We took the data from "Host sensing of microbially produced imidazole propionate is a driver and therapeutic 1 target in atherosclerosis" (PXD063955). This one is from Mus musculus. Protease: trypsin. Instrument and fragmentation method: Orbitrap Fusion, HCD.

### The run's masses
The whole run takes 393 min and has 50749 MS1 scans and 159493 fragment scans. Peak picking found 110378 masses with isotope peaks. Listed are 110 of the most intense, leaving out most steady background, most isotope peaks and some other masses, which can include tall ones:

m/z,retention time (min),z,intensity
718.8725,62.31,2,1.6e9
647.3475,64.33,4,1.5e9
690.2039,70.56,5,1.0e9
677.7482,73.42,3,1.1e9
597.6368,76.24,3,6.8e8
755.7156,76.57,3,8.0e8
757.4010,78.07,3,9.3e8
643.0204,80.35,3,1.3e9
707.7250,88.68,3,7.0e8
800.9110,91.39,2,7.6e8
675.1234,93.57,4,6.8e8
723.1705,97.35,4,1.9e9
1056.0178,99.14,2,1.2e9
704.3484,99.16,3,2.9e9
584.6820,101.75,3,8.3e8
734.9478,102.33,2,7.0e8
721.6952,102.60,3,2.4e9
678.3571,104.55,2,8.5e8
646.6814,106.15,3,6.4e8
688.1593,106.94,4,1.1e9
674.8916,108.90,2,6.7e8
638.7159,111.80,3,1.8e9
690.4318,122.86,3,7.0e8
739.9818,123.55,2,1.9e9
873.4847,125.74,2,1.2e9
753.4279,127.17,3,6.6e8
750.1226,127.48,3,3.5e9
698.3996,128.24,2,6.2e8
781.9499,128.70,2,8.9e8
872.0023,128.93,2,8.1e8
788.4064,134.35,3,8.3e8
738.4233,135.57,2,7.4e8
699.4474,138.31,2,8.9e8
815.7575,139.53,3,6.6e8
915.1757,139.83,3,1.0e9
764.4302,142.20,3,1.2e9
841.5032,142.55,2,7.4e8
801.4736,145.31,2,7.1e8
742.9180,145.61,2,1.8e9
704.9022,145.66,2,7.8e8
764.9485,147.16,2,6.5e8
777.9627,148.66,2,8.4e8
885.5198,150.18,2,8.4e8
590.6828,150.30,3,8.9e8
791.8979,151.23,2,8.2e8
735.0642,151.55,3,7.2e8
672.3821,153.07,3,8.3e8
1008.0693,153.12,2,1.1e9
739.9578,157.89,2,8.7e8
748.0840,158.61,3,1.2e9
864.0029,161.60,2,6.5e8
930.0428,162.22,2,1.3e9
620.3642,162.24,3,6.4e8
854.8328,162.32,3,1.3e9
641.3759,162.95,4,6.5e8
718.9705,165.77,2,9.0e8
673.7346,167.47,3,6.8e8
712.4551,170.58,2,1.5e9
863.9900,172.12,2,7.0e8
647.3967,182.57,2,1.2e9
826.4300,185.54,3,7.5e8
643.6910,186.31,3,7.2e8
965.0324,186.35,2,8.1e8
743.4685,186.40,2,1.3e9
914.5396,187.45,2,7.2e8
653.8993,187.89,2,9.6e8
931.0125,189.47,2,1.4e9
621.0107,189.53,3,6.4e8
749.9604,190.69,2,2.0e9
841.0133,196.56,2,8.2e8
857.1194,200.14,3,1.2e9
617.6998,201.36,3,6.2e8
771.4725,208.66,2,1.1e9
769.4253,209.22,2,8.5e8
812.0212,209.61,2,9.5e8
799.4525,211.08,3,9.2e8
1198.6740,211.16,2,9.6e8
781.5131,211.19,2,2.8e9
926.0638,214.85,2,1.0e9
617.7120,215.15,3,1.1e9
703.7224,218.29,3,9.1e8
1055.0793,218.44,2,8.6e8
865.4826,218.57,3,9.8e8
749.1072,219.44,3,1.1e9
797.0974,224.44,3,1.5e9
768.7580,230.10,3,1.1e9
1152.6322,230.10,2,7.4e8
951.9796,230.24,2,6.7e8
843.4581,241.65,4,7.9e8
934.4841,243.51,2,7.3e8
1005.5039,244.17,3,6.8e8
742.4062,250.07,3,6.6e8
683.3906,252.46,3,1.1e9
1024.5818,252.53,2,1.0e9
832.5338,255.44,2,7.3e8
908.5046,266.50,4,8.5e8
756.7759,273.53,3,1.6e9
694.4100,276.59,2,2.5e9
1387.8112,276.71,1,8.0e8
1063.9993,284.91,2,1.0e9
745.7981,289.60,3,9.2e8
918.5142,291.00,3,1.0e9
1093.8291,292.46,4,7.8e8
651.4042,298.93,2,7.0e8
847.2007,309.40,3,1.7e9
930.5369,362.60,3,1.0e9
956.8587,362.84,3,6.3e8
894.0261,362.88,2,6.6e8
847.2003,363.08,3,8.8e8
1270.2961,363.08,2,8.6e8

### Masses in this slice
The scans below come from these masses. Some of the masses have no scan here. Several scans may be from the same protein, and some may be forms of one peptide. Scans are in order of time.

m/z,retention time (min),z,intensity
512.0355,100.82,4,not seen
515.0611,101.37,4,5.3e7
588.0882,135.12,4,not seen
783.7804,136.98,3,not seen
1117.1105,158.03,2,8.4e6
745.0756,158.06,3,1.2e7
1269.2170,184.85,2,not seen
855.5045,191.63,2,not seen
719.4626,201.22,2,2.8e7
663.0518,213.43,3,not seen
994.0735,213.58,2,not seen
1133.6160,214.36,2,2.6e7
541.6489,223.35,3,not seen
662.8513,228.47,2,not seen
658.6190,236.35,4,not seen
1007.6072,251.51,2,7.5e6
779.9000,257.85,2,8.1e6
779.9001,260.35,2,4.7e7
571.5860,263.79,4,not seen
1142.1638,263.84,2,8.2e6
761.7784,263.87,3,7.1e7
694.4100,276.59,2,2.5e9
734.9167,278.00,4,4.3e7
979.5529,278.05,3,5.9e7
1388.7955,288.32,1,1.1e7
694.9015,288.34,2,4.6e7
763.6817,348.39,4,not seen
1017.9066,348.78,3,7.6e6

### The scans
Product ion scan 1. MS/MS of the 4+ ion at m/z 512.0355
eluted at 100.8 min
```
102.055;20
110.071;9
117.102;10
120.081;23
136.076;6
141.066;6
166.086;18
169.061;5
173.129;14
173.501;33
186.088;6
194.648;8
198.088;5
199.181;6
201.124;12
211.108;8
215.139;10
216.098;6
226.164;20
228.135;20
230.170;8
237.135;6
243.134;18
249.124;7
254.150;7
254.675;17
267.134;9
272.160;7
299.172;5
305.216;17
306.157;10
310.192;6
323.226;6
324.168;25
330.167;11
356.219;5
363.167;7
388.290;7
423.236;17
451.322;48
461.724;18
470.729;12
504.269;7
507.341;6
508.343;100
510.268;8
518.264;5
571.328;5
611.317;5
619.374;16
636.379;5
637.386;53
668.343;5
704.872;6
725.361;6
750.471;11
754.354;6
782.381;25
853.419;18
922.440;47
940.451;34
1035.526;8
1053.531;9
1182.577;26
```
Annotation:
451.322,y1
226.164,y1(2+)
508.343,y2
254.675,y2(2+)
637.386,y3
750.471,y4
324.168,b3
423.236,b4
510.268,b5
611.317,b6
668.343,b7
725.361,b8
782.381,b9
853.419,b10
940.451,b11
470.729,b11(2+)
1053.531,b12
1182.577,b13
704.872,b15(2+)
619.374,y3-H2O
310.192,y3-H2O(2+)
922.440,b11-H2O
461.724,b11-H2O(2+)
1035.526,b12-H2O
518.264,b12-H2O(2+)
173.129,internal SL-CO
186.088,internal GGA
198.088,internal TGG-H2O
201.124,internal SL
215.139,internal LE-CO
216.098,internal TGG
237.135,internal HV
243.134,internal LE
254.150,internal ASL-H2O
272.160,internal ASL
330.167,internal SLE
356.219,internal LEL
102.055,immonium E
110.071,immonium H
305.216,cleaved tag
Rank 1: VSHVSTGGGASLELLEGK[TMTpro]
Match confidence: very high, 99%
Source protein: Phosphoglycerate kinase 1 (Pgk1, P09411) (or a close relative)

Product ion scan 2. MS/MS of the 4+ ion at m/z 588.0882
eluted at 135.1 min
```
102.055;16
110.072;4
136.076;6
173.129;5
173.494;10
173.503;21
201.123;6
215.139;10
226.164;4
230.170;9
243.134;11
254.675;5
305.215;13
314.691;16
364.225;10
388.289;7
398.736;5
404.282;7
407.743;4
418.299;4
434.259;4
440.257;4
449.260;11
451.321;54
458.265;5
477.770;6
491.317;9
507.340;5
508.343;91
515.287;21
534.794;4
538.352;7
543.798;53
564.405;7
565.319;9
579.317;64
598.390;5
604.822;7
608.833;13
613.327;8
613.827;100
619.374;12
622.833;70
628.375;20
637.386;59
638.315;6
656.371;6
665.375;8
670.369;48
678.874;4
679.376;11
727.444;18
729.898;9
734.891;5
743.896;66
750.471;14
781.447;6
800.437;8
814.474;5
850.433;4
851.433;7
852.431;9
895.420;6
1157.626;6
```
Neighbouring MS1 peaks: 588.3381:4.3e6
Against scan 1, this peptide measures about 304.21 Da heavier. Shared peaks include that scan's y1, y1(2+), y2, y2(2+), y3 and y4. Shifted by that mass, divided by the ion's charge: scan 1's b3 to 628.375, b4 to 727.444, b5 to 814.474, b10 to 1157.626, b11(2+) to 622.833.
Annotation:
451.321,y1
226.164,y1(2+)
508.343,y2
254.675,y2(2+)
637.386,y3
750.471,y4
404.282,b1
491.317,b2
628.375,b3
314.691,b3(2+)
727.444,b4
364.225,b4(2+)
814.474,b5
407.743,b5(2+)
458.265,b6(2+)
515.287,b8(2+)
543.798,b9(2+)
1157.626,b10
579.317,b10(2+)
622.833,b11(2+)
679.376,b12(2+)
743.896,b13(2+)
800.437,b14(2+)
619.374,y3-H2O
398.736,b5-H2O(2+)
449.260,b6-H2O(2+)
477.770,b7-H2O(2+)
534.794,b9-H2O(2+)
613.827,b11-H2O(2+)
670.369,b12-H2O(2+)
734.891,b13-H2O(2+)
173.129,internal SL-CO
201.123,internal SL
215.139,internal LE-CO
243.134,internal LE
102.055,immonium E
110.072,immonium H
305.215,cleaved tag
Rank 1: [TMTpro]-VSHVSTGGGASLELLEGK[TMTpro]
Match confidence: very high, 99%
Source protein: Phosphoglycerate kinase 1 (Pgk1, P09411) (or a close relative)

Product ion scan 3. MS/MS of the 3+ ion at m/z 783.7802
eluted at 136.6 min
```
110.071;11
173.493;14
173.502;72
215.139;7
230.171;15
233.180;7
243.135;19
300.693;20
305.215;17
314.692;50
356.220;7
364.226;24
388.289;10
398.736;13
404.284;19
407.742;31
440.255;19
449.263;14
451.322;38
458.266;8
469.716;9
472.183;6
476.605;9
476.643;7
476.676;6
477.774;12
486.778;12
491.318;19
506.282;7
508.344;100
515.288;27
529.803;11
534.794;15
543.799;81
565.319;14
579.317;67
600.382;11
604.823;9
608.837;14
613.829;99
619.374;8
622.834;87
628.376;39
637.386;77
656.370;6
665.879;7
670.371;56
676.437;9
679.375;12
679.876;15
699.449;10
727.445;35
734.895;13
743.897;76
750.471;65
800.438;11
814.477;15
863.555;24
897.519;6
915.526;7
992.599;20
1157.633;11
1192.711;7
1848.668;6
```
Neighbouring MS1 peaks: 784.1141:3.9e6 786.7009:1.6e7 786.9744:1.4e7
Same neutral mass as scan 2, in a different charge state. Recurring here: that scan's b11(2+), b12(2+), b13(2+), b14(2+), y1, y2, y3 and y4.
Annotation:
451.322,y1
508.344,y2
637.386,y3
750.471,y4
863.555,y5
992.599,y6
1192.711,y8
404.284,b1
491.318,b2
628.376,b3
314.692,b3(2+)
727.445,b4
364.226,b4(2+)
814.477,b5
407.742,b5(2+)
915.526,b6
458.266,b6(2+)
486.778,b7(2+)
515.288,b8(2+)
543.799,b9(2+)
1157.633,b10
579.317,b10(2+)
622.834,b11(2+)
679.375,b12(2+)
743.897,b13(2+)
800.438,b14(2+)
619.374,y3-H2O
398.736,b5-H2O(2+)
897.519,b6-H2O
449.263,b6-H2O(2+)
477.774,b7-H2O(2+)
506.282,b8-H2O(2+)
534.794,b9-H2O(2+)
613.829,b11-H2O(2+)
670.371,b12-H2O(2+)
734.895,b13-H2O(2+)
600.382,a3
699.449,a4
215.139,internal LE-CO
243.135,internal LE
356.220,internal LEL
110.071,immonium H
305.215,cleaved tag
679.876,b12(2+) iso1
Rank 1: [TMTpro]-VSHVSTGGGASLELLEGK[TMTpro]
Match confidence: very high, 99%
Source protein: Phosphoglycerate kinase 1 (Pgk1, P09411) (or a close relative)

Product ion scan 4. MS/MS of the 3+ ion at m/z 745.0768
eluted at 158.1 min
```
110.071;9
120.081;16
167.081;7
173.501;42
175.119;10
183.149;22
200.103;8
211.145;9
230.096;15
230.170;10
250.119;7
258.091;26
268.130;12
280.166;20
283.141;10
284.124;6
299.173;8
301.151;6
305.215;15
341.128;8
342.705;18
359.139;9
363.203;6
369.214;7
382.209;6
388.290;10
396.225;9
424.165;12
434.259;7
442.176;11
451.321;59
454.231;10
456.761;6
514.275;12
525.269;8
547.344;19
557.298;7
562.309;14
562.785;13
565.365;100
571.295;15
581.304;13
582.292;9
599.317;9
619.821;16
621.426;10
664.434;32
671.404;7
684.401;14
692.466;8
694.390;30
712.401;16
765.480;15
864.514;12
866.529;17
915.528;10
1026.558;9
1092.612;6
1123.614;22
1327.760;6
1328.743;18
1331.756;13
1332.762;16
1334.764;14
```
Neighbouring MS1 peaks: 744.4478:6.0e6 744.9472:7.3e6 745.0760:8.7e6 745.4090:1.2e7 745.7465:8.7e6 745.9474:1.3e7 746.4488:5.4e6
Annotation:
451.321,y1
565.365,y2
664.434,y3
765.480,y4
866.529,y5
1026.558,y6
1123.614,y7
562.309,y7(2+)
200.103,b2
301.151,b3
599.317,b7
712.401,b8
283.141,b3-H2O
284.124,b3-NH3
396.225,b4-H2O
454.231,b5-NH3
525.269,b6-NH3
581.304,b7-H2O
582.292,b7-NH3
694.390,b8-H2O
1092.612,b12-H2O
684.401,a8
183.149,internal LP-CO
211.145,internal LP
230.096,internal PC[Carbamidomethyl]-CO
258.091,internal PC[Carbamidomethyl]
299.173,internal LGAG
341.128,internal TPC[Carbamidomethyl]-H2O
359.139,internal TPC[Carbamidomethyl]
305.215,cleaved tag
Rank 1: QATLGAGLPISTPC[Carbamidomethyl]TTVNK[TMTpro]
Match confidence: very high, 99%
Source protein: Acetyl-CoA acetyltransferase, mitochondrial (Acat1, Q8QZT1)

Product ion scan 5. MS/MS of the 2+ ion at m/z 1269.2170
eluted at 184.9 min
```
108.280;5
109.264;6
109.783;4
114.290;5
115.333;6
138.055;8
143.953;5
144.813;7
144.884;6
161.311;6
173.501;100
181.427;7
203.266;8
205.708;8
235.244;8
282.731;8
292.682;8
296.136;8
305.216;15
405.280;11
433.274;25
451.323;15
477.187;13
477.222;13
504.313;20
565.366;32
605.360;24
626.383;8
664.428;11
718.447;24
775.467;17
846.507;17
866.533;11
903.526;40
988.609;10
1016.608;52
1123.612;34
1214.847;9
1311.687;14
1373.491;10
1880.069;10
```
Against scan 4, this peptide measures about 304.21 Da heavier. The peaks in common include scan 4's y1, y2, y3, y5 and y7. Shifted by that mass: scan 4's b2 to 504.313, b3 to 605.360, b7 to 903.526, b8 to 1016.608.
Annotation:
451.323,y1
565.366,y2
664.428,y3
866.533,y5
1123.612,y7
1311.687,y9
433.274,b1
504.313,b2
605.360,b3
718.447,b4
775.467,b5
846.507,b6
903.526,b7
1016.608,b8
405.280,a1
305.216,cleaved tag
Rank 1: [TMTpro]-QATLGAGLPISTPC[Carbamidomethyl]TTVNK[TMTpro]
Match confidence: very high, 99%
Source protein: Acetyl-CoA acetyltransferase, mitochondrial (Acat1, Q8QZT1)

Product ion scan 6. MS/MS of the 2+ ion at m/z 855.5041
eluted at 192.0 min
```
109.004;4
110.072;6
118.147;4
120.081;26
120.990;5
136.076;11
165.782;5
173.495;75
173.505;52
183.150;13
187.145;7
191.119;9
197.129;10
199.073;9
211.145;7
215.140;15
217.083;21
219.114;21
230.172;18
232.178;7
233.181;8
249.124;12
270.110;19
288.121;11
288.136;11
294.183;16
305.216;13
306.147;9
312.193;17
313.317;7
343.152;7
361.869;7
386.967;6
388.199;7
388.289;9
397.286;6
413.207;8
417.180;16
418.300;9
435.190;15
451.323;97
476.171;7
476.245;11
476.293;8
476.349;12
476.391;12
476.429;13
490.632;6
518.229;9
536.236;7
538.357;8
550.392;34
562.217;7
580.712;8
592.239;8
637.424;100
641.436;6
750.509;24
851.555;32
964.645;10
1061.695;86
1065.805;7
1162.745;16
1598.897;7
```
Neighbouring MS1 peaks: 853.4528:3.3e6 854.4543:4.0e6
Annotation:
451.323,y1
550.392,y2
637.424,y3
750.509,y4
851.555,y5
964.645,y6
1061.695,y7
1162.745,y8
219.114,b2
306.147,b3
435.190,b4
288.136,b3-H2O
417.180,b4-H2O
191.119,a2
183.150,internal PI-CO
187.145,internal IT-CO
197.129,internal IT-H2O
199.073,internal SE-H2O
211.145,internal PI
215.140,internal IT
217.083,internal SE
270.110,internal ASE-H2O
288.121,internal ASE
294.183,internal ITP-H2O
312.193,internal ITP
120.081,immonium F
305.216,cleaved tag
Rank 1: FASEITPITISVK[TMTpro]
Match confidence: very high, 99%
Source protein: Acetyl-CoA acetyltransferase, mitochondrial (Acat1, Q8QZT1)

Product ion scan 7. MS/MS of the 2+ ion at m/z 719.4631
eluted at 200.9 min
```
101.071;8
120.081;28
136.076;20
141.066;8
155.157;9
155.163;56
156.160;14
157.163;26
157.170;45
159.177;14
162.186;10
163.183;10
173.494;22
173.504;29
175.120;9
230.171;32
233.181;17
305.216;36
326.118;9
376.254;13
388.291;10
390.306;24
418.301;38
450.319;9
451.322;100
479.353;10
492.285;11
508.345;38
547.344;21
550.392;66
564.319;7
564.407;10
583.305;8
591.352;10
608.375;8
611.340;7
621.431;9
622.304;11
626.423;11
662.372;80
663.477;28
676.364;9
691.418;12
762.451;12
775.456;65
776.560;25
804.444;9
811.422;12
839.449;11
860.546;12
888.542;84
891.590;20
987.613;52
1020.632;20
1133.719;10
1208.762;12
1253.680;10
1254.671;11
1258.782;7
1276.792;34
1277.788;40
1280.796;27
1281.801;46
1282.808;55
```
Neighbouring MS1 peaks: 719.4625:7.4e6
Annotation:
451.322,y1
550.392,y2
663.477,y3
776.560,y4
891.590,y5
1020.632,y6
418.301,b1
547.344,b2
662.372,b3
775.456,b4
888.542,b5
987.613,b6
390.306,a1
860.546,a5
305.216,cleaved tag
Rank 1: [TMTpro]-LEDLIVK[TMTpro]
Match confidence: very high, 99%
Source protein: Acetyl-CoA acetyltransferase, mitochondrial (Acat1, Q8QZT1)

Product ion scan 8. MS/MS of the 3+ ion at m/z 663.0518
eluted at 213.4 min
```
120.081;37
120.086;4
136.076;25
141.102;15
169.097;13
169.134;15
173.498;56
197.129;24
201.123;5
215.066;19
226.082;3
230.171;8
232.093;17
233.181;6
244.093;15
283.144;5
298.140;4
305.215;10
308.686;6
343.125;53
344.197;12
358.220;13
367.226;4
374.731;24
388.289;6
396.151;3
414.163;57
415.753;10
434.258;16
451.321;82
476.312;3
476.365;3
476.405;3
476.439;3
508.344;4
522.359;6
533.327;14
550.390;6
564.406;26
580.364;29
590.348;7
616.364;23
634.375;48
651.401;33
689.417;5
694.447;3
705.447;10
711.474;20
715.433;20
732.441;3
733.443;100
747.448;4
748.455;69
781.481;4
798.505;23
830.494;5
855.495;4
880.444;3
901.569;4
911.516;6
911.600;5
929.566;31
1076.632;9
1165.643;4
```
Annotation:
451.321,y1
580.364,y2
651.401,y3
748.455,y4
374.731,y4(2+)
911.516,y5
434.258,b1
533.327,b2
634.375,b3
733.443,b4
830.494,b5
929.566,b6
1076.632,b7
616.364,b3-H2O
715.433,b4-H2O
705.447,a4
901.569,a6
141.102,internal PA-CO
169.097,internal PA
169.134,internal VP-CO
197.129,internal VP
201.123,internal VT
298.140,internal PAE
344.197,internal PVF
120.081,immonium F
136.076,immonium Y
305.215,cleaved tag
Rank 1: [TMTpro]-EVTVPVFYPAEK[TMTpro]
Match confidence: very high, 99%
Source protein: Cell surface glycoprotein MUC18 (Mcam, Q8R2Y2)

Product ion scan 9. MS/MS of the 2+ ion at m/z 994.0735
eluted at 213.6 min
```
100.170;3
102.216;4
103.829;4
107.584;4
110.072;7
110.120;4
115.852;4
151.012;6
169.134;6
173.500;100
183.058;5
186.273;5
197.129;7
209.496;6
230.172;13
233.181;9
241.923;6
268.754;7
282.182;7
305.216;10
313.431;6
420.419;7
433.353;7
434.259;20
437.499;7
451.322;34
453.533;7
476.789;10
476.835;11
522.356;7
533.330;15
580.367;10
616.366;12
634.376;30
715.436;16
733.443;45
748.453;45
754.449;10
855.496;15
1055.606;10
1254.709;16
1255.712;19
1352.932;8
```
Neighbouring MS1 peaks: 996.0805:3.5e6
The same neutral mass as scan 8, at another charge and at about the same time. Shared peaks include that scan's b1, b2, b3, b4, y1, y2 and y4.
Annotation:
451.322,y1
580.367,y2
748.453,y4
1254.709,y8
434.259,b1
533.330,b2
634.376,b3
733.443,b4
616.366,b3-H2O
715.436,b4-H2O
169.134,internal VP-CO
197.129,internal VP
305.216,cleaved tag
1255.712,y8 iso1
Rank 1: [TMTpro]-EVTVPVFYPAEK[TMTpro]
Match confidence: very high, 99%
Source protein: Cell surface glycoprotein MUC18 (Mcam, Q8R2Y2)

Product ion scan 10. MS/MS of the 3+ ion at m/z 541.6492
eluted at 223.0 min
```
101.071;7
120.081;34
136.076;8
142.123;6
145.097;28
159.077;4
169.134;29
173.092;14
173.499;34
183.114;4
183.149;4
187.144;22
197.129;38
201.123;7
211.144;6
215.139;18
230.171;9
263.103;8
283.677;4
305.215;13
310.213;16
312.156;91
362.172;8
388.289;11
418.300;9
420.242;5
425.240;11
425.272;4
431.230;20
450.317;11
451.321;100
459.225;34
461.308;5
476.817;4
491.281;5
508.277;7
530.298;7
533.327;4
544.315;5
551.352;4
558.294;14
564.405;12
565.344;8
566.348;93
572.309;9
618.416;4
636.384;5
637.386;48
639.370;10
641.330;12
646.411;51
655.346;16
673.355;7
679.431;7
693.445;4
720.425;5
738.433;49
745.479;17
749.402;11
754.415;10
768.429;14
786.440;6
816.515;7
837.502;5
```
Annotation:
451.321,y1
566.348,y2
283.677,y2(2+)
637.386,y3
738.433,y4
837.502,y5
215.139,b2
425.272,b4
639.370,b6
786.440,b7
720.425,y4-H2O
197.129,b2-H2O
310.213,b3-H2O
768.429,b7-H2O
187.144,a2
145.097,internal TA-CO
173.092,internal TA
183.114,internal VT-H2O
183.149,internal LP-CO
201.123,internal VT
211.144,internal LP
263.103,internal DF
312.156,internal PVD
362.172,internal VDF
425.240,internal LPVD
459.225,internal PVDF
558.294,internal PVDFV
120.081,immonium F
305.215,cleaved tag
Rank 1: ITLPVDFVTADK[TMTpro]
Match confidence: very high, 99%
Source protein: Phosphoglycerate kinase 1 (Pgk1, P09411)

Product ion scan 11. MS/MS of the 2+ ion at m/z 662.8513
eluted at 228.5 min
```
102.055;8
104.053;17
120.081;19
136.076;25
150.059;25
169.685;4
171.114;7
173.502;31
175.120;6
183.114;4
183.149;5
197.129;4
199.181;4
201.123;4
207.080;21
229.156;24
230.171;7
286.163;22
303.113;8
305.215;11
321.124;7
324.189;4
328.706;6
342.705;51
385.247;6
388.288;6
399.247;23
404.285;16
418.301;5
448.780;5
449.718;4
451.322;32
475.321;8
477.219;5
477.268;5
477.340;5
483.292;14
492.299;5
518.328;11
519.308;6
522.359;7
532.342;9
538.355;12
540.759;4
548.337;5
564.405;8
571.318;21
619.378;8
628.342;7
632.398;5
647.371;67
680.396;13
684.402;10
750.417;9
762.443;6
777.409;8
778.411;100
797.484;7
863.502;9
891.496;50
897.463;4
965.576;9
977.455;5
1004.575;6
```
Annotation:
150.059,y1
207.080,y2
321.124,y4
404.285,b1
518.328,b2
647.371,b3
778.411,b4
891.496,b5
1004.575,b6
303.113,y4-H2O
619.378,a3
750.417,a4
863.502,a5
102.055,immonium E
104.053,immonium M
305.215,cleaved tag
Rank 1: [TMTpro]-VNEMIIGGGM
Match confidence: very high, 99%
Source protein: Phosphoglycerate kinase 1 (Pgk1, P09411)

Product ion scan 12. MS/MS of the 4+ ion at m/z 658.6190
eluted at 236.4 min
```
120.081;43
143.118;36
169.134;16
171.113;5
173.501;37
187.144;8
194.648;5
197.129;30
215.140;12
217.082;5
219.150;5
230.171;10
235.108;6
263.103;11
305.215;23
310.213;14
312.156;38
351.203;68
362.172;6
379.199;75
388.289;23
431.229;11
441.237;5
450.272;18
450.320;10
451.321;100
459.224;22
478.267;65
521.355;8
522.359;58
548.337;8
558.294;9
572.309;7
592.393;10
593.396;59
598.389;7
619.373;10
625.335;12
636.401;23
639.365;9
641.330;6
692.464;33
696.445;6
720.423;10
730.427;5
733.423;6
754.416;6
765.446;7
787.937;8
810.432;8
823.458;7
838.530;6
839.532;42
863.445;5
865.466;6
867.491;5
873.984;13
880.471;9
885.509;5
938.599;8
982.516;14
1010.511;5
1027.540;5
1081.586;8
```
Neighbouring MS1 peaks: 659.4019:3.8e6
Compared with scan 10, this peptide measures about 1008.52 Da heavier. The peaks in common include that scan's b2 and y1. Moved by the same mass, divided by the ion's charge: that scan's y2(2+) to 787.937 (y8(2+) here).
Annotation:
451.321,y1
522.359,y2
636.401,y3
765.446,y4
880.471,y5
1027.540,y6
730.427,y7(2+)
787.937,y8(2+)
823.458,y9(2+)
873.984,y10(2+)
215.140,b2
885.509,b8
619.373,y3-NH3
863.445,y5-NH3
1010.511,y6-NH3
865.466,y10-NH3(2+)
197.129,b2-H2O
310.213,b3-H2O
187.144,a2
312.156,internal PVD
362.172,internal VDF
459.224,internal PVDF
558.294,internal PVDFV
720.423,internal TADK[TMTpro]
810.432,internal DK[TMTpro]FD
120.081,immonium F
305.215,cleaved tag
Rank 1: ITLPVDFVTADK[TMTpro]FDENAK[TMTpro]
Match confidence: very high, 99%
Source protein: Phosphoglycerate kinase 1 (Pgk1, P09411)

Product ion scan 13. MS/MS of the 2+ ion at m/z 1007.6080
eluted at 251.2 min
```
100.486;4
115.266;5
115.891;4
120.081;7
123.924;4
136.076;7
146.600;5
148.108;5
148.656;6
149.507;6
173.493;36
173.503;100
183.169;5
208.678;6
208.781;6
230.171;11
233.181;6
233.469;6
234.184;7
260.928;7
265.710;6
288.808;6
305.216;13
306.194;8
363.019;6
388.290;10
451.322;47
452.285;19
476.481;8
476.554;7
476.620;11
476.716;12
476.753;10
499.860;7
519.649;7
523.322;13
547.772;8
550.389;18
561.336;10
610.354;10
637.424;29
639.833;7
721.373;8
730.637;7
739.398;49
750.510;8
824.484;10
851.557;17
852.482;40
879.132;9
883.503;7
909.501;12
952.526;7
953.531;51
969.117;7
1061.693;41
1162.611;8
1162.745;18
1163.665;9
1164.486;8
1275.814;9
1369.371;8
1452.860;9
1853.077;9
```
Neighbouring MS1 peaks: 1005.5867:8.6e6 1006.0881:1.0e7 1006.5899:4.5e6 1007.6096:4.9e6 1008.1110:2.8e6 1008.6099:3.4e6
Relative to scan 6, the neutral mass is about 304.21 Da heavier. Recurring here: scan 6's y1, y2, y3, y4, y5, y7 and y8. Moved by the same mass: scan 6's b2 to 523.322, b3 to 610.354, b4 to 739.398.
Annotation:
451.322,y1
550.389,y2
637.424,y3
750.510,y4
851.557,y5
1061.693,y7
1162.745,y8
1275.814,y9
452.285,b1
523.322,b2
610.354,b3
739.398,b4
852.482,b5
953.531,b6
1163.665,b8
824.484,a5
120.081,immonium F
305.216,cleaved tag
Rank 1: [TMTpro]-FASEITPITISVK[TMTpro]
Match confidence: very high, 99%
Source protein: Acetyl-CoA acetyltransferase, mitochondrial (Acat1, Q8QZT1)

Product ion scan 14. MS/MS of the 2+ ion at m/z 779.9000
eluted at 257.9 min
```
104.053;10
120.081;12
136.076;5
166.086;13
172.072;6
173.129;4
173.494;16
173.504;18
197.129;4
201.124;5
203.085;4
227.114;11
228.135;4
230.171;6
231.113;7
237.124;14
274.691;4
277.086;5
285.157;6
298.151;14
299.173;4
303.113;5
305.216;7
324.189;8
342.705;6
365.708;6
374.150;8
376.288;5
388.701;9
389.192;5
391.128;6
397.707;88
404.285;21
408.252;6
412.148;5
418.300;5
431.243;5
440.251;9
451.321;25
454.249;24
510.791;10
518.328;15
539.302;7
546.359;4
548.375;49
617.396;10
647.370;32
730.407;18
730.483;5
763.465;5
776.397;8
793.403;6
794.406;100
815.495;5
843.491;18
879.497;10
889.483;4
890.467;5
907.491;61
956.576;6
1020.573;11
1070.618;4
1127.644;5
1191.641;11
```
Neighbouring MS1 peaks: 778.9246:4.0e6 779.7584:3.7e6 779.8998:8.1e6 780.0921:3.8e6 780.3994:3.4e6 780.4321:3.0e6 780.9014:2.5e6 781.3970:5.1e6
Compared with scan 11, this peptide measures about 234.10 Da heavier. The peaks in common include that scan's b1, b2 and b3.
Annotation:
166.086,y1
237.124,y2
404.285,b1
518.328,b2
647.370,b3
794.406,b4
907.491,b5
1020.573,b6
1191.641,b9
730.407,b4-CH4SO
776.397,b4-H2O
843.491,b5-CH4SO
889.483,b5-H2O
890.467,b5-NH3
956.576,b6-CH4SO
1070.618,b8-CH4SO
1127.644,b9-CH4SO
376.288,a1
879.497,a5
172.072,internal GGG
228.135,internal IGG
285.157,internal IGGG
303.113,internal GGGM
391.128,internal NEM[Oxidation]
104.053,immonium M
120.081,immonium F
305.216,cleaved tag
Rank 1: [TMTpro]-VNEM[Oxidation]IIGGGMAF
Match confidence: very high, 99%
Source protein: Phosphoglycerate kinase 1 (Pgk1, P09411)

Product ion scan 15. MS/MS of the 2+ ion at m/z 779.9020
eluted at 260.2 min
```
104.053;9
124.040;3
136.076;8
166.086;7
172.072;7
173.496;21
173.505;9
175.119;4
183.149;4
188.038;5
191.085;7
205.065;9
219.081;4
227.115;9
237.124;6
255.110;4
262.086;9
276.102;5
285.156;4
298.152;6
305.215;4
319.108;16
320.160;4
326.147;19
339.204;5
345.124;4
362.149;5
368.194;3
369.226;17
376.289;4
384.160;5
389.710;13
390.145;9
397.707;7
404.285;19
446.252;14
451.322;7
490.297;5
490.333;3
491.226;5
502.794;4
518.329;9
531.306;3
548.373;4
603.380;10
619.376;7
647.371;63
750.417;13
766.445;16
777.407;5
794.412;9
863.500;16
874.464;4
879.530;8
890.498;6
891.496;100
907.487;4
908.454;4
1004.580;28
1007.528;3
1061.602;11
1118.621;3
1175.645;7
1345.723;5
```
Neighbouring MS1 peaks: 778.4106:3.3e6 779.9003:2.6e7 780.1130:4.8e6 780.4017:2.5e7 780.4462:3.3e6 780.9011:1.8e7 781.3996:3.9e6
The same precursor as scan 14, but 2 min later. A modification may sit on another residue here, which would move the fragments between the two sites. Shared peaks include scan 14's b1, b2, b3, y1 and y2.
Annotation:
166.086,y1
237.124,y2
384.160,y3
404.285,b1
518.329,b2
647.371,b3
891.496,b5
1004.580,b6
1061.602,b7
1118.621,b8
1175.645,b9
320.160,y3-CH4SO
491.226,y6-CH4SO
874.464,b5-NH3
376.289,a1
490.333,a2
619.376,a3
863.500,a5
172.072,internal GGG
191.085,internal M[Oxidation]A-CO
205.065,internal GM[Oxidation]
219.081,internal M[Oxidation]A
262.086,internal GGM[Oxidation]
276.102,internal GM[Oxidation]A
285.156,internal IGGG
319.108,internal GGGM[Oxidation]
104.053,immonium M
305.215,cleaved tag
Rank 1: [TMTpro]-VNEMIIGGGM[Oxidation]AF
Match confidence: very high, 99%
Source protein: Phosphoglycerate kinase 1 (Pgk1, P09411)

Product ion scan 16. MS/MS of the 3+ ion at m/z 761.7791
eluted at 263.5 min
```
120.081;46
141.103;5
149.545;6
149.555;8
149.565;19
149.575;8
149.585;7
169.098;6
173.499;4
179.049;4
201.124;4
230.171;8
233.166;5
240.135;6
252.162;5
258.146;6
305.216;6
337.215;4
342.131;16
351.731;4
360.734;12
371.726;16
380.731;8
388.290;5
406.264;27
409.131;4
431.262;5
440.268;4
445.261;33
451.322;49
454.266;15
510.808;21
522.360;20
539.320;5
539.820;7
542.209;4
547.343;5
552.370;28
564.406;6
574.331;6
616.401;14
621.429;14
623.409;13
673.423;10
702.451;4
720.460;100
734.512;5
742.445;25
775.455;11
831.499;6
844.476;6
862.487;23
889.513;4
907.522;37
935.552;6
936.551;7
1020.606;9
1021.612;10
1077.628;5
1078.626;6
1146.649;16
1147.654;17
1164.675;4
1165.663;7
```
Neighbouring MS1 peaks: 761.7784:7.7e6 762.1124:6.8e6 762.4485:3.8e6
Annotation:
451.322,y1
552.370,y2
623.409,y3
720.460,y4
360.734,y4(2+)
935.552,y6
406.264,b1
616.401,b3
673.423,b4
907.522,b6
1020.606,b7
1077.628,b8
702.451,y4-H2O
351.731,y4-H2O(2+)
831.499,y5-NH3
742.445,b5-H2O
889.513,b6-H2O
1146.649,b9-H2O
141.103,internal PA-CO
169.098,internal PA
201.124,internal SL
240.135,internal IGS-H2O
258.146,internal IGS
120.081,immonium F
305.216,cleaved tag
936.551,y6 iso1
1021.612,b7 iso1
1078.626,b8 iso1
1147.654,b9-H2O iso1
Rank 1: [TMTpro]-TPIGSFLGSLASQPATK[TMTpro]
Match confidence: very high, 99%
Source protein: Acetyl-CoA acetyltransferase, mitochondrial (Acat1, Q8QZT1)

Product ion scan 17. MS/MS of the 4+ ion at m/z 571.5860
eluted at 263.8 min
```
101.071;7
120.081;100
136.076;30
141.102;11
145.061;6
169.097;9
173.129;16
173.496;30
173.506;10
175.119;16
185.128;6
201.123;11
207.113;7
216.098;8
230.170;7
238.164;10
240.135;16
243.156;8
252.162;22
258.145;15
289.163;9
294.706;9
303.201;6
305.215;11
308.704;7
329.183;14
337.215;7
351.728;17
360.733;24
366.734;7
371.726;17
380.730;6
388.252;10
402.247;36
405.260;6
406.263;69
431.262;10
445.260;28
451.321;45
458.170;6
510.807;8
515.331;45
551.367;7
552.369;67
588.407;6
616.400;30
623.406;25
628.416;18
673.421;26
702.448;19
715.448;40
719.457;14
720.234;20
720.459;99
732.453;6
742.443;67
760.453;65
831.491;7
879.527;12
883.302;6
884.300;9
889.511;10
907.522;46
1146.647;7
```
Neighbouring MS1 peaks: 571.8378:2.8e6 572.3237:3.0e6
Same neutral mass as scan 16, in a different charge state and at about the same time. The peaks in common include that scan's b3, b4, b6, y1, y2, y3, y4 and y4(2+).
Annotation:
451.321,y1
552.369,y2
623.406,y3
720.459,y4
360.733,y4(2+)
406.263,b1
616.400,b3
673.421,b4
760.453,b5
907.522,b6
303.201,y3-H2O(2+)
702.448,y4-H2O
351.728,y4-H2O(2+)
831.491,y5-NH3
742.443,b5-H2O
889.511,b6-H2O
1146.647,b9-H2O
588.407,a3
879.527,a6
141.102,internal PA-CO
145.061,internal GS
169.097,internal PA
173.129,internal SL-CO
185.128,internal LA
201.123,internal SL
216.098,internal SQ
240.135,internal IGS-H2O
258.145,internal IGS
329.183,internal GSLA
101.071,immonium Q
120.081,immonium F
305.215,cleaved tag
Rank 1: [TMTpro]-TPIGSFLGSLASQPATK[TMTpro]
Match confidence: very high, 99%
Source protein: Acetyl-CoA acetyltransferase, mitochondrial (Acat1, Q8QZT1)

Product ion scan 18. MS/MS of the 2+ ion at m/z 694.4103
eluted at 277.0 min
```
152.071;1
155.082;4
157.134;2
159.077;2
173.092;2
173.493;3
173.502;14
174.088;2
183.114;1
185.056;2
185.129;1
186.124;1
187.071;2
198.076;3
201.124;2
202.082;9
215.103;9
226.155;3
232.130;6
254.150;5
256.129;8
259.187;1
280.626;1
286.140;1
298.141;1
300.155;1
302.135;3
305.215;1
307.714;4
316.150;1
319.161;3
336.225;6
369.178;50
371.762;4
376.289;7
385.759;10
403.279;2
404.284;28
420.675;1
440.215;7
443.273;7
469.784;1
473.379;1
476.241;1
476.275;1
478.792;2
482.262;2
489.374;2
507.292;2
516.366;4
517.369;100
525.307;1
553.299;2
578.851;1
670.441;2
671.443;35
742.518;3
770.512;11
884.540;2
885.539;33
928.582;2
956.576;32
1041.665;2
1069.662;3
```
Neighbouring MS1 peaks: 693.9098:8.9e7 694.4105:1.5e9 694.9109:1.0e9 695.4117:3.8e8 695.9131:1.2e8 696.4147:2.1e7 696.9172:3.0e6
Annotation:
232.130,y2
319.161,y3
404.284,b1
517.369,b2
671.443,b4
770.512,b5
885.539,b6
956.576,b7
1069.662,b8
215.103,y2-NH3
302.135,y3-NH3
376.289,a1
489.374,a2
742.518,a5
928.582,a7
1041.665,a8
155.082,internal PG
157.134,internal AL-CO
159.077,internal DA-CO
174.088,internal SN-CO
183.114,internal LS-H2O
185.129,internal AL
187.071,internal DA
201.124,internal LS
202.082,internal SN
254.150,internal PGV
286.140,internal VDA
300.155,internal DAL
369.178,internal PGVD
440.215,internal PGVDA
553.299,internal PGVDAL
305.215,cleaved tag
Rank 1: [TMTpro]-VLPGVDALSNV
Match confidence: very high, 99%
Source protein: Phosphoglycerate kinase 1 (Pgk1, P09411)

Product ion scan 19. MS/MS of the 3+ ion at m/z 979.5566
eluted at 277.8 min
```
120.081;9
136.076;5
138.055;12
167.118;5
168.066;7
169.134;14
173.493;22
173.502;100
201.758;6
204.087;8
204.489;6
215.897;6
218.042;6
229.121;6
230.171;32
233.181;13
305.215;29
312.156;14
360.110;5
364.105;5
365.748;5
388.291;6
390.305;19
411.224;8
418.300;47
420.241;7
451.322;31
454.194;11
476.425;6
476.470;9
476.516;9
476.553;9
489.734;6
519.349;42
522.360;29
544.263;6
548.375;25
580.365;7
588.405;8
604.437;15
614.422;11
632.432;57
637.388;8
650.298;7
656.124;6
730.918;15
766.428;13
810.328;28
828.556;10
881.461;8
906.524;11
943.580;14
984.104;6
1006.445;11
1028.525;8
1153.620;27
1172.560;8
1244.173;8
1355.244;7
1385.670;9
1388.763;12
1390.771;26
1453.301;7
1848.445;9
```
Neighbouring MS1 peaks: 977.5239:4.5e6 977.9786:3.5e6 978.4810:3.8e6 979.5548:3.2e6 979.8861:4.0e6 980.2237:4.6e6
Annotation:
451.322,y1
522.360,y2
637.388,y3
766.428,y4
881.461,y5
1028.525,y6
730.918,y7(2+)
418.300,b1
519.349,b2
632.432,b3
828.556,b5
943.580,b6
614.422,b3-H2O
390.305,a1
604.437,a3
312.156,internal PVD
120.081,immonium F
305.215,cleaved tag
Rank 1: [TMTpro]-ITLPVDFVTADK[TMTpro]FDEN[Deamidated]AK[TMTpro]
Match confidence: very high, 99%
Source protein: Phosphoglycerate kinase 1 (Pgk1, P09411)

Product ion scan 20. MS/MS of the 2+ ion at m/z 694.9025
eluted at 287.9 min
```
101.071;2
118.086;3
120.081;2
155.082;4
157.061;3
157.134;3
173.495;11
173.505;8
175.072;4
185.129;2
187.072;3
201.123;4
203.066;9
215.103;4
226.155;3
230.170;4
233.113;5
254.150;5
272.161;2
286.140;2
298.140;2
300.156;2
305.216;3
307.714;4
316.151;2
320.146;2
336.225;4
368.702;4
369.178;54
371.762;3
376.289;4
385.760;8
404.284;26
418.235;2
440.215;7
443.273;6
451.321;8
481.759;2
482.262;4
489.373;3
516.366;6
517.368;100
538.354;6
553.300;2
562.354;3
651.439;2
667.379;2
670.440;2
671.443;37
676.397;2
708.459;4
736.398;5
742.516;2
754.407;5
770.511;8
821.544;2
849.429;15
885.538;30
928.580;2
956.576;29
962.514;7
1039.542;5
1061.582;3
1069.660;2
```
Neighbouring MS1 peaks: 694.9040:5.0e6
Against scan 18, this peptide measures about 0.98 Da heavier. Recurring here: that scan's b1, b2, b4, b5, b6, b7 and b8. Moved by the same mass: that scan's y2 to 233.113, y3 to 320.146.
Annotation:
118.086,y1
233.113,y2
320.146,y3
404.284,b1
517.368,b2
671.443,b4
770.511,b5
885.538,b6
956.576,b7
1069.660,b8
215.103,y2-H2O
376.289,a1
489.373,a2
742.516,a5
928.580,a7
155.082,internal PG
157.134,internal AL-CO
175.072,internal SN[Deamidated]-CO
185.129,internal AL
187.072,internal DA
201.123,internal LS
203.066,internal SN[Deamidated]
254.150,internal PGV
272.161,internal ALS
286.140,internal VDA
298.140,internal LSN[Deamidated]-H2O
300.156,internal DAL
316.151,internal LSN[Deamidated]
369.178,internal PGVD
440.215,internal PGVDA
553.300,internal PGVDAL
305.216,cleaved tag
Rank 1: [TMTpro]-VLPGVDALSN[Deamidated]V
Match confidence: very high, 99%
Source protein: Phosphoglycerate kinase 1 (Pgk1, P09411)

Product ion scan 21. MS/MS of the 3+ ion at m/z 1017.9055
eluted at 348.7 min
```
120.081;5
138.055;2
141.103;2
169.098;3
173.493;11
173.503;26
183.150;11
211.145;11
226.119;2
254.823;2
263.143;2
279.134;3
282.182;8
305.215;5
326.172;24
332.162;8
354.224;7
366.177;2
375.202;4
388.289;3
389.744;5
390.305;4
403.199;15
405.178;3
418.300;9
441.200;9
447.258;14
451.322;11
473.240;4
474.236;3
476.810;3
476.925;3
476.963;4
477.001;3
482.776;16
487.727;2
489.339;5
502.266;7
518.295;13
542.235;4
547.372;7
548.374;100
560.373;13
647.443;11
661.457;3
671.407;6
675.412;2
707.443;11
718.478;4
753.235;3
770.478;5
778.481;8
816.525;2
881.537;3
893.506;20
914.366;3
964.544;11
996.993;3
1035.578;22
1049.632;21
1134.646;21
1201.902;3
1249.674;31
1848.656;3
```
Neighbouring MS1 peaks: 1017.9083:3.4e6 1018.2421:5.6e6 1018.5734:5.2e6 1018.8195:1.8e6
Annotation:
451.322,y1
548.374,y2
647.443,y3
718.478,y4
881.537,y5
1049.632,y7
418.300,b1
489.339,b2
560.373,b3
707.443,b4
778.481,b5
893.506,b6
964.544,b7
1035.578,b8
1134.646,b9
1249.674,b10
390.305,a1
141.103,internal AP-CO
169.098,internal AP
183.150,internal PI-CO
211.145,internal PI
282.182,internal PLA
326.172,internal DPI
332.162,internal PAY
403.199,internal APAY
405.178,internal AFAD
441.200,internal DPID
473.240,internal PIDF
502.266,internal PAYAV
120.081,immonium F
305.215,cleaved tag
Rank 1: [TMTpro]-IAAFADAAVDPIDFPLAPAYAVPK[TMTpro]
Match confidence: very high, 99%
Source protein: Acetyl-CoA acetyltransferase, mitochondrial (Acat1, Q8QZT1)

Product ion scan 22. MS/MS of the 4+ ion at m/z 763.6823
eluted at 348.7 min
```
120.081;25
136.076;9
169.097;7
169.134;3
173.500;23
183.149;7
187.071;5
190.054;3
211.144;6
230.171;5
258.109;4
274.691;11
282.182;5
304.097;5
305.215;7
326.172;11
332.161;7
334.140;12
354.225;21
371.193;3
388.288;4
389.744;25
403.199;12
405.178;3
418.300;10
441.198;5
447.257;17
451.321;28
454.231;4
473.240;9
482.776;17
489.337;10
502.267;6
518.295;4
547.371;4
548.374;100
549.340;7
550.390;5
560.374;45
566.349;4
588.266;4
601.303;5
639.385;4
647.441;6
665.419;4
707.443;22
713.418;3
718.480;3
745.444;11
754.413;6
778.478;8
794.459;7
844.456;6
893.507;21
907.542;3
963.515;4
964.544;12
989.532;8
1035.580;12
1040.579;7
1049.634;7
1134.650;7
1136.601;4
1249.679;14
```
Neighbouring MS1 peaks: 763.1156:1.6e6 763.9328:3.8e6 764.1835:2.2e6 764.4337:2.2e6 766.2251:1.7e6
Same neutral mass as scan 21, in a different charge state and at about the same time. Recurring here: that scan's b8, b9, b10, y1, y2, y3, y4 and y7.
Annotation:
451.321,y1
548.374,y2
274.691,y2(2+)
647.441,y3
718.480,y4
1049.634,y7
418.300,b1
489.337,b2
560.374,b3
707.443,b4
778.478,b5
893.507,b6
964.544,b7
1035.580,b8
1134.650,b9
1249.679,b10
169.097,internal AP
183.149,internal PI-CO
187.071,internal AD
211.144,internal PI
258.109,internal ADA
282.182,internal PLA
326.172,internal DPI
332.161,internal PAY
334.140,internal FAD
403.199,internal APAY
405.178,internal AFAD
441.198,internal DPID
473.240,internal PIDF
502.267,internal PAYAV
120.081,immonium F
136.076,immonium Y
305.215,cleaved tag
Rank 1: [TMTpro]-IAAFADAAVDPIDFPLAPAYAVPK[TMTpro]
Match confidence: very high, 99%
Source protein: Acetyl-CoA acetyltransferase, mitochondrial (Acat1, Q8QZT1)

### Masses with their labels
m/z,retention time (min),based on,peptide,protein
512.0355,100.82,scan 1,VSHVSTGGGASLELLEGK[TMTpro],Pgk1 (or a close relative)
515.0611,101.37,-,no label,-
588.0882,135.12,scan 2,[TMTpro]-VSHVSTGGGASLELLEGK[TMTpro],Pgk1 (or a close relative)
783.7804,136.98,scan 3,[TMTpro]-VSHVSTGGGASLELLEGK[TMTpro],Pgk1 (or a close relative)
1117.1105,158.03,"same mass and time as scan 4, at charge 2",QATLGAGLPISTPC[Carbamidomethyl]TTVNK[TMTpro],Acat1
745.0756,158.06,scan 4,QATLGAGLPISTPC[Carbamidomethyl]TTVNK[TMTpro],Acat1
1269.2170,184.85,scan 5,[TMTpro]-QATLGAGLPISTPC[Carbamidomethyl]TTVNK[TMTpro],Acat1
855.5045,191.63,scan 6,FASEITPITISVK[TMTpro],Acat1
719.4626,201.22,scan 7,[TMTpro]-LEDLIVK[TMTpro],Acat1
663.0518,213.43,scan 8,[TMTpro]-EVTVPVFYPAEK[TMTpro],Mcam
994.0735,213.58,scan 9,[TMTpro]-EVTVPVFYPAEK[TMTpro],Mcam
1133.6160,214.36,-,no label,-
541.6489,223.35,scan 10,ITLPVDFVTADK[TMTpro],Pgk1
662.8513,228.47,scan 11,[TMTpro]-VNEMIIGGGM,Pgk1
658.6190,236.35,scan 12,ITLPVDFVTADK[TMTpro]FDENAK[TMTpro],Pgk1
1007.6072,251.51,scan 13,[TMTpro]-FASEITPITISVK[TMTpro],Acat1
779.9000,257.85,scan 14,[TMTpro]-VNEM[Oxidation]IIGGGMAF,Pgk1
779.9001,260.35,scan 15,[TMTpro]-VNEMIIGGGM[Oxidation]AF,Pgk1
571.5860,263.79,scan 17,[TMTpro]-TPIGSFLGSLASQPATK[TMTpro],Acat1
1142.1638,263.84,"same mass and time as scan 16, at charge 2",[TMTpro]-TPIGSFLGSLASQPATK[TMTpro],Acat1
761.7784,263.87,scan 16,[TMTpro]-TPIGSFLGSLASQPATK[TMTpro],Acat1
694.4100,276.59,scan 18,[TMTpro]-VLPGVDALSNV,Pgk1
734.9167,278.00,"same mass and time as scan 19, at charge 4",[TMTpro]-ITLPVDFVTADK[TMTpro]FDEN[Deamidated]AK[TMTpro],Pgk1
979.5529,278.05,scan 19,[TMTpro]-ITLPVDFVTADK[TMTpro]FDEN[Deamidated]AK[TMTpro],Pgk1
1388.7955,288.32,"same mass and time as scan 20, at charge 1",[TMTpro]-VLPGVDALSN[Deamidated]V,Pgk1
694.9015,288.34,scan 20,[TMTpro]-VLPGVDALSN[Deamidated]V,Pgk1
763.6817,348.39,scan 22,[TMTpro]-IAAFADAAVDPIDFPLAPAYAVPK[TMTpro],Acat1
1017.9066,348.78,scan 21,[TMTpro]-IAAFADAAVDPIDFPLAPAYAVPK[TMTpro],Acat1

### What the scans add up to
- Scans 1, 2, 3, 10, 11, 12, 14, 15, 18, 19 and 20: 6 peptides of Phosphoglycerate kinase 1 (Pgk1, P09411). These scans cover residues 231-242, 280-297 and 389-417 of its 417 residues. 1 of the peptides could also come from a close relative.
- Scans 4, 5, 6, 7, 13, 16, 17, 21 and 22: 5 peptides of Acetyl-CoA acetyltransferase, mitochondrial (Acat1, Q8QZT1). These scans cover residues 47-63, 103-121, 172-178, 228-240 and 309-332 of its 424 residues.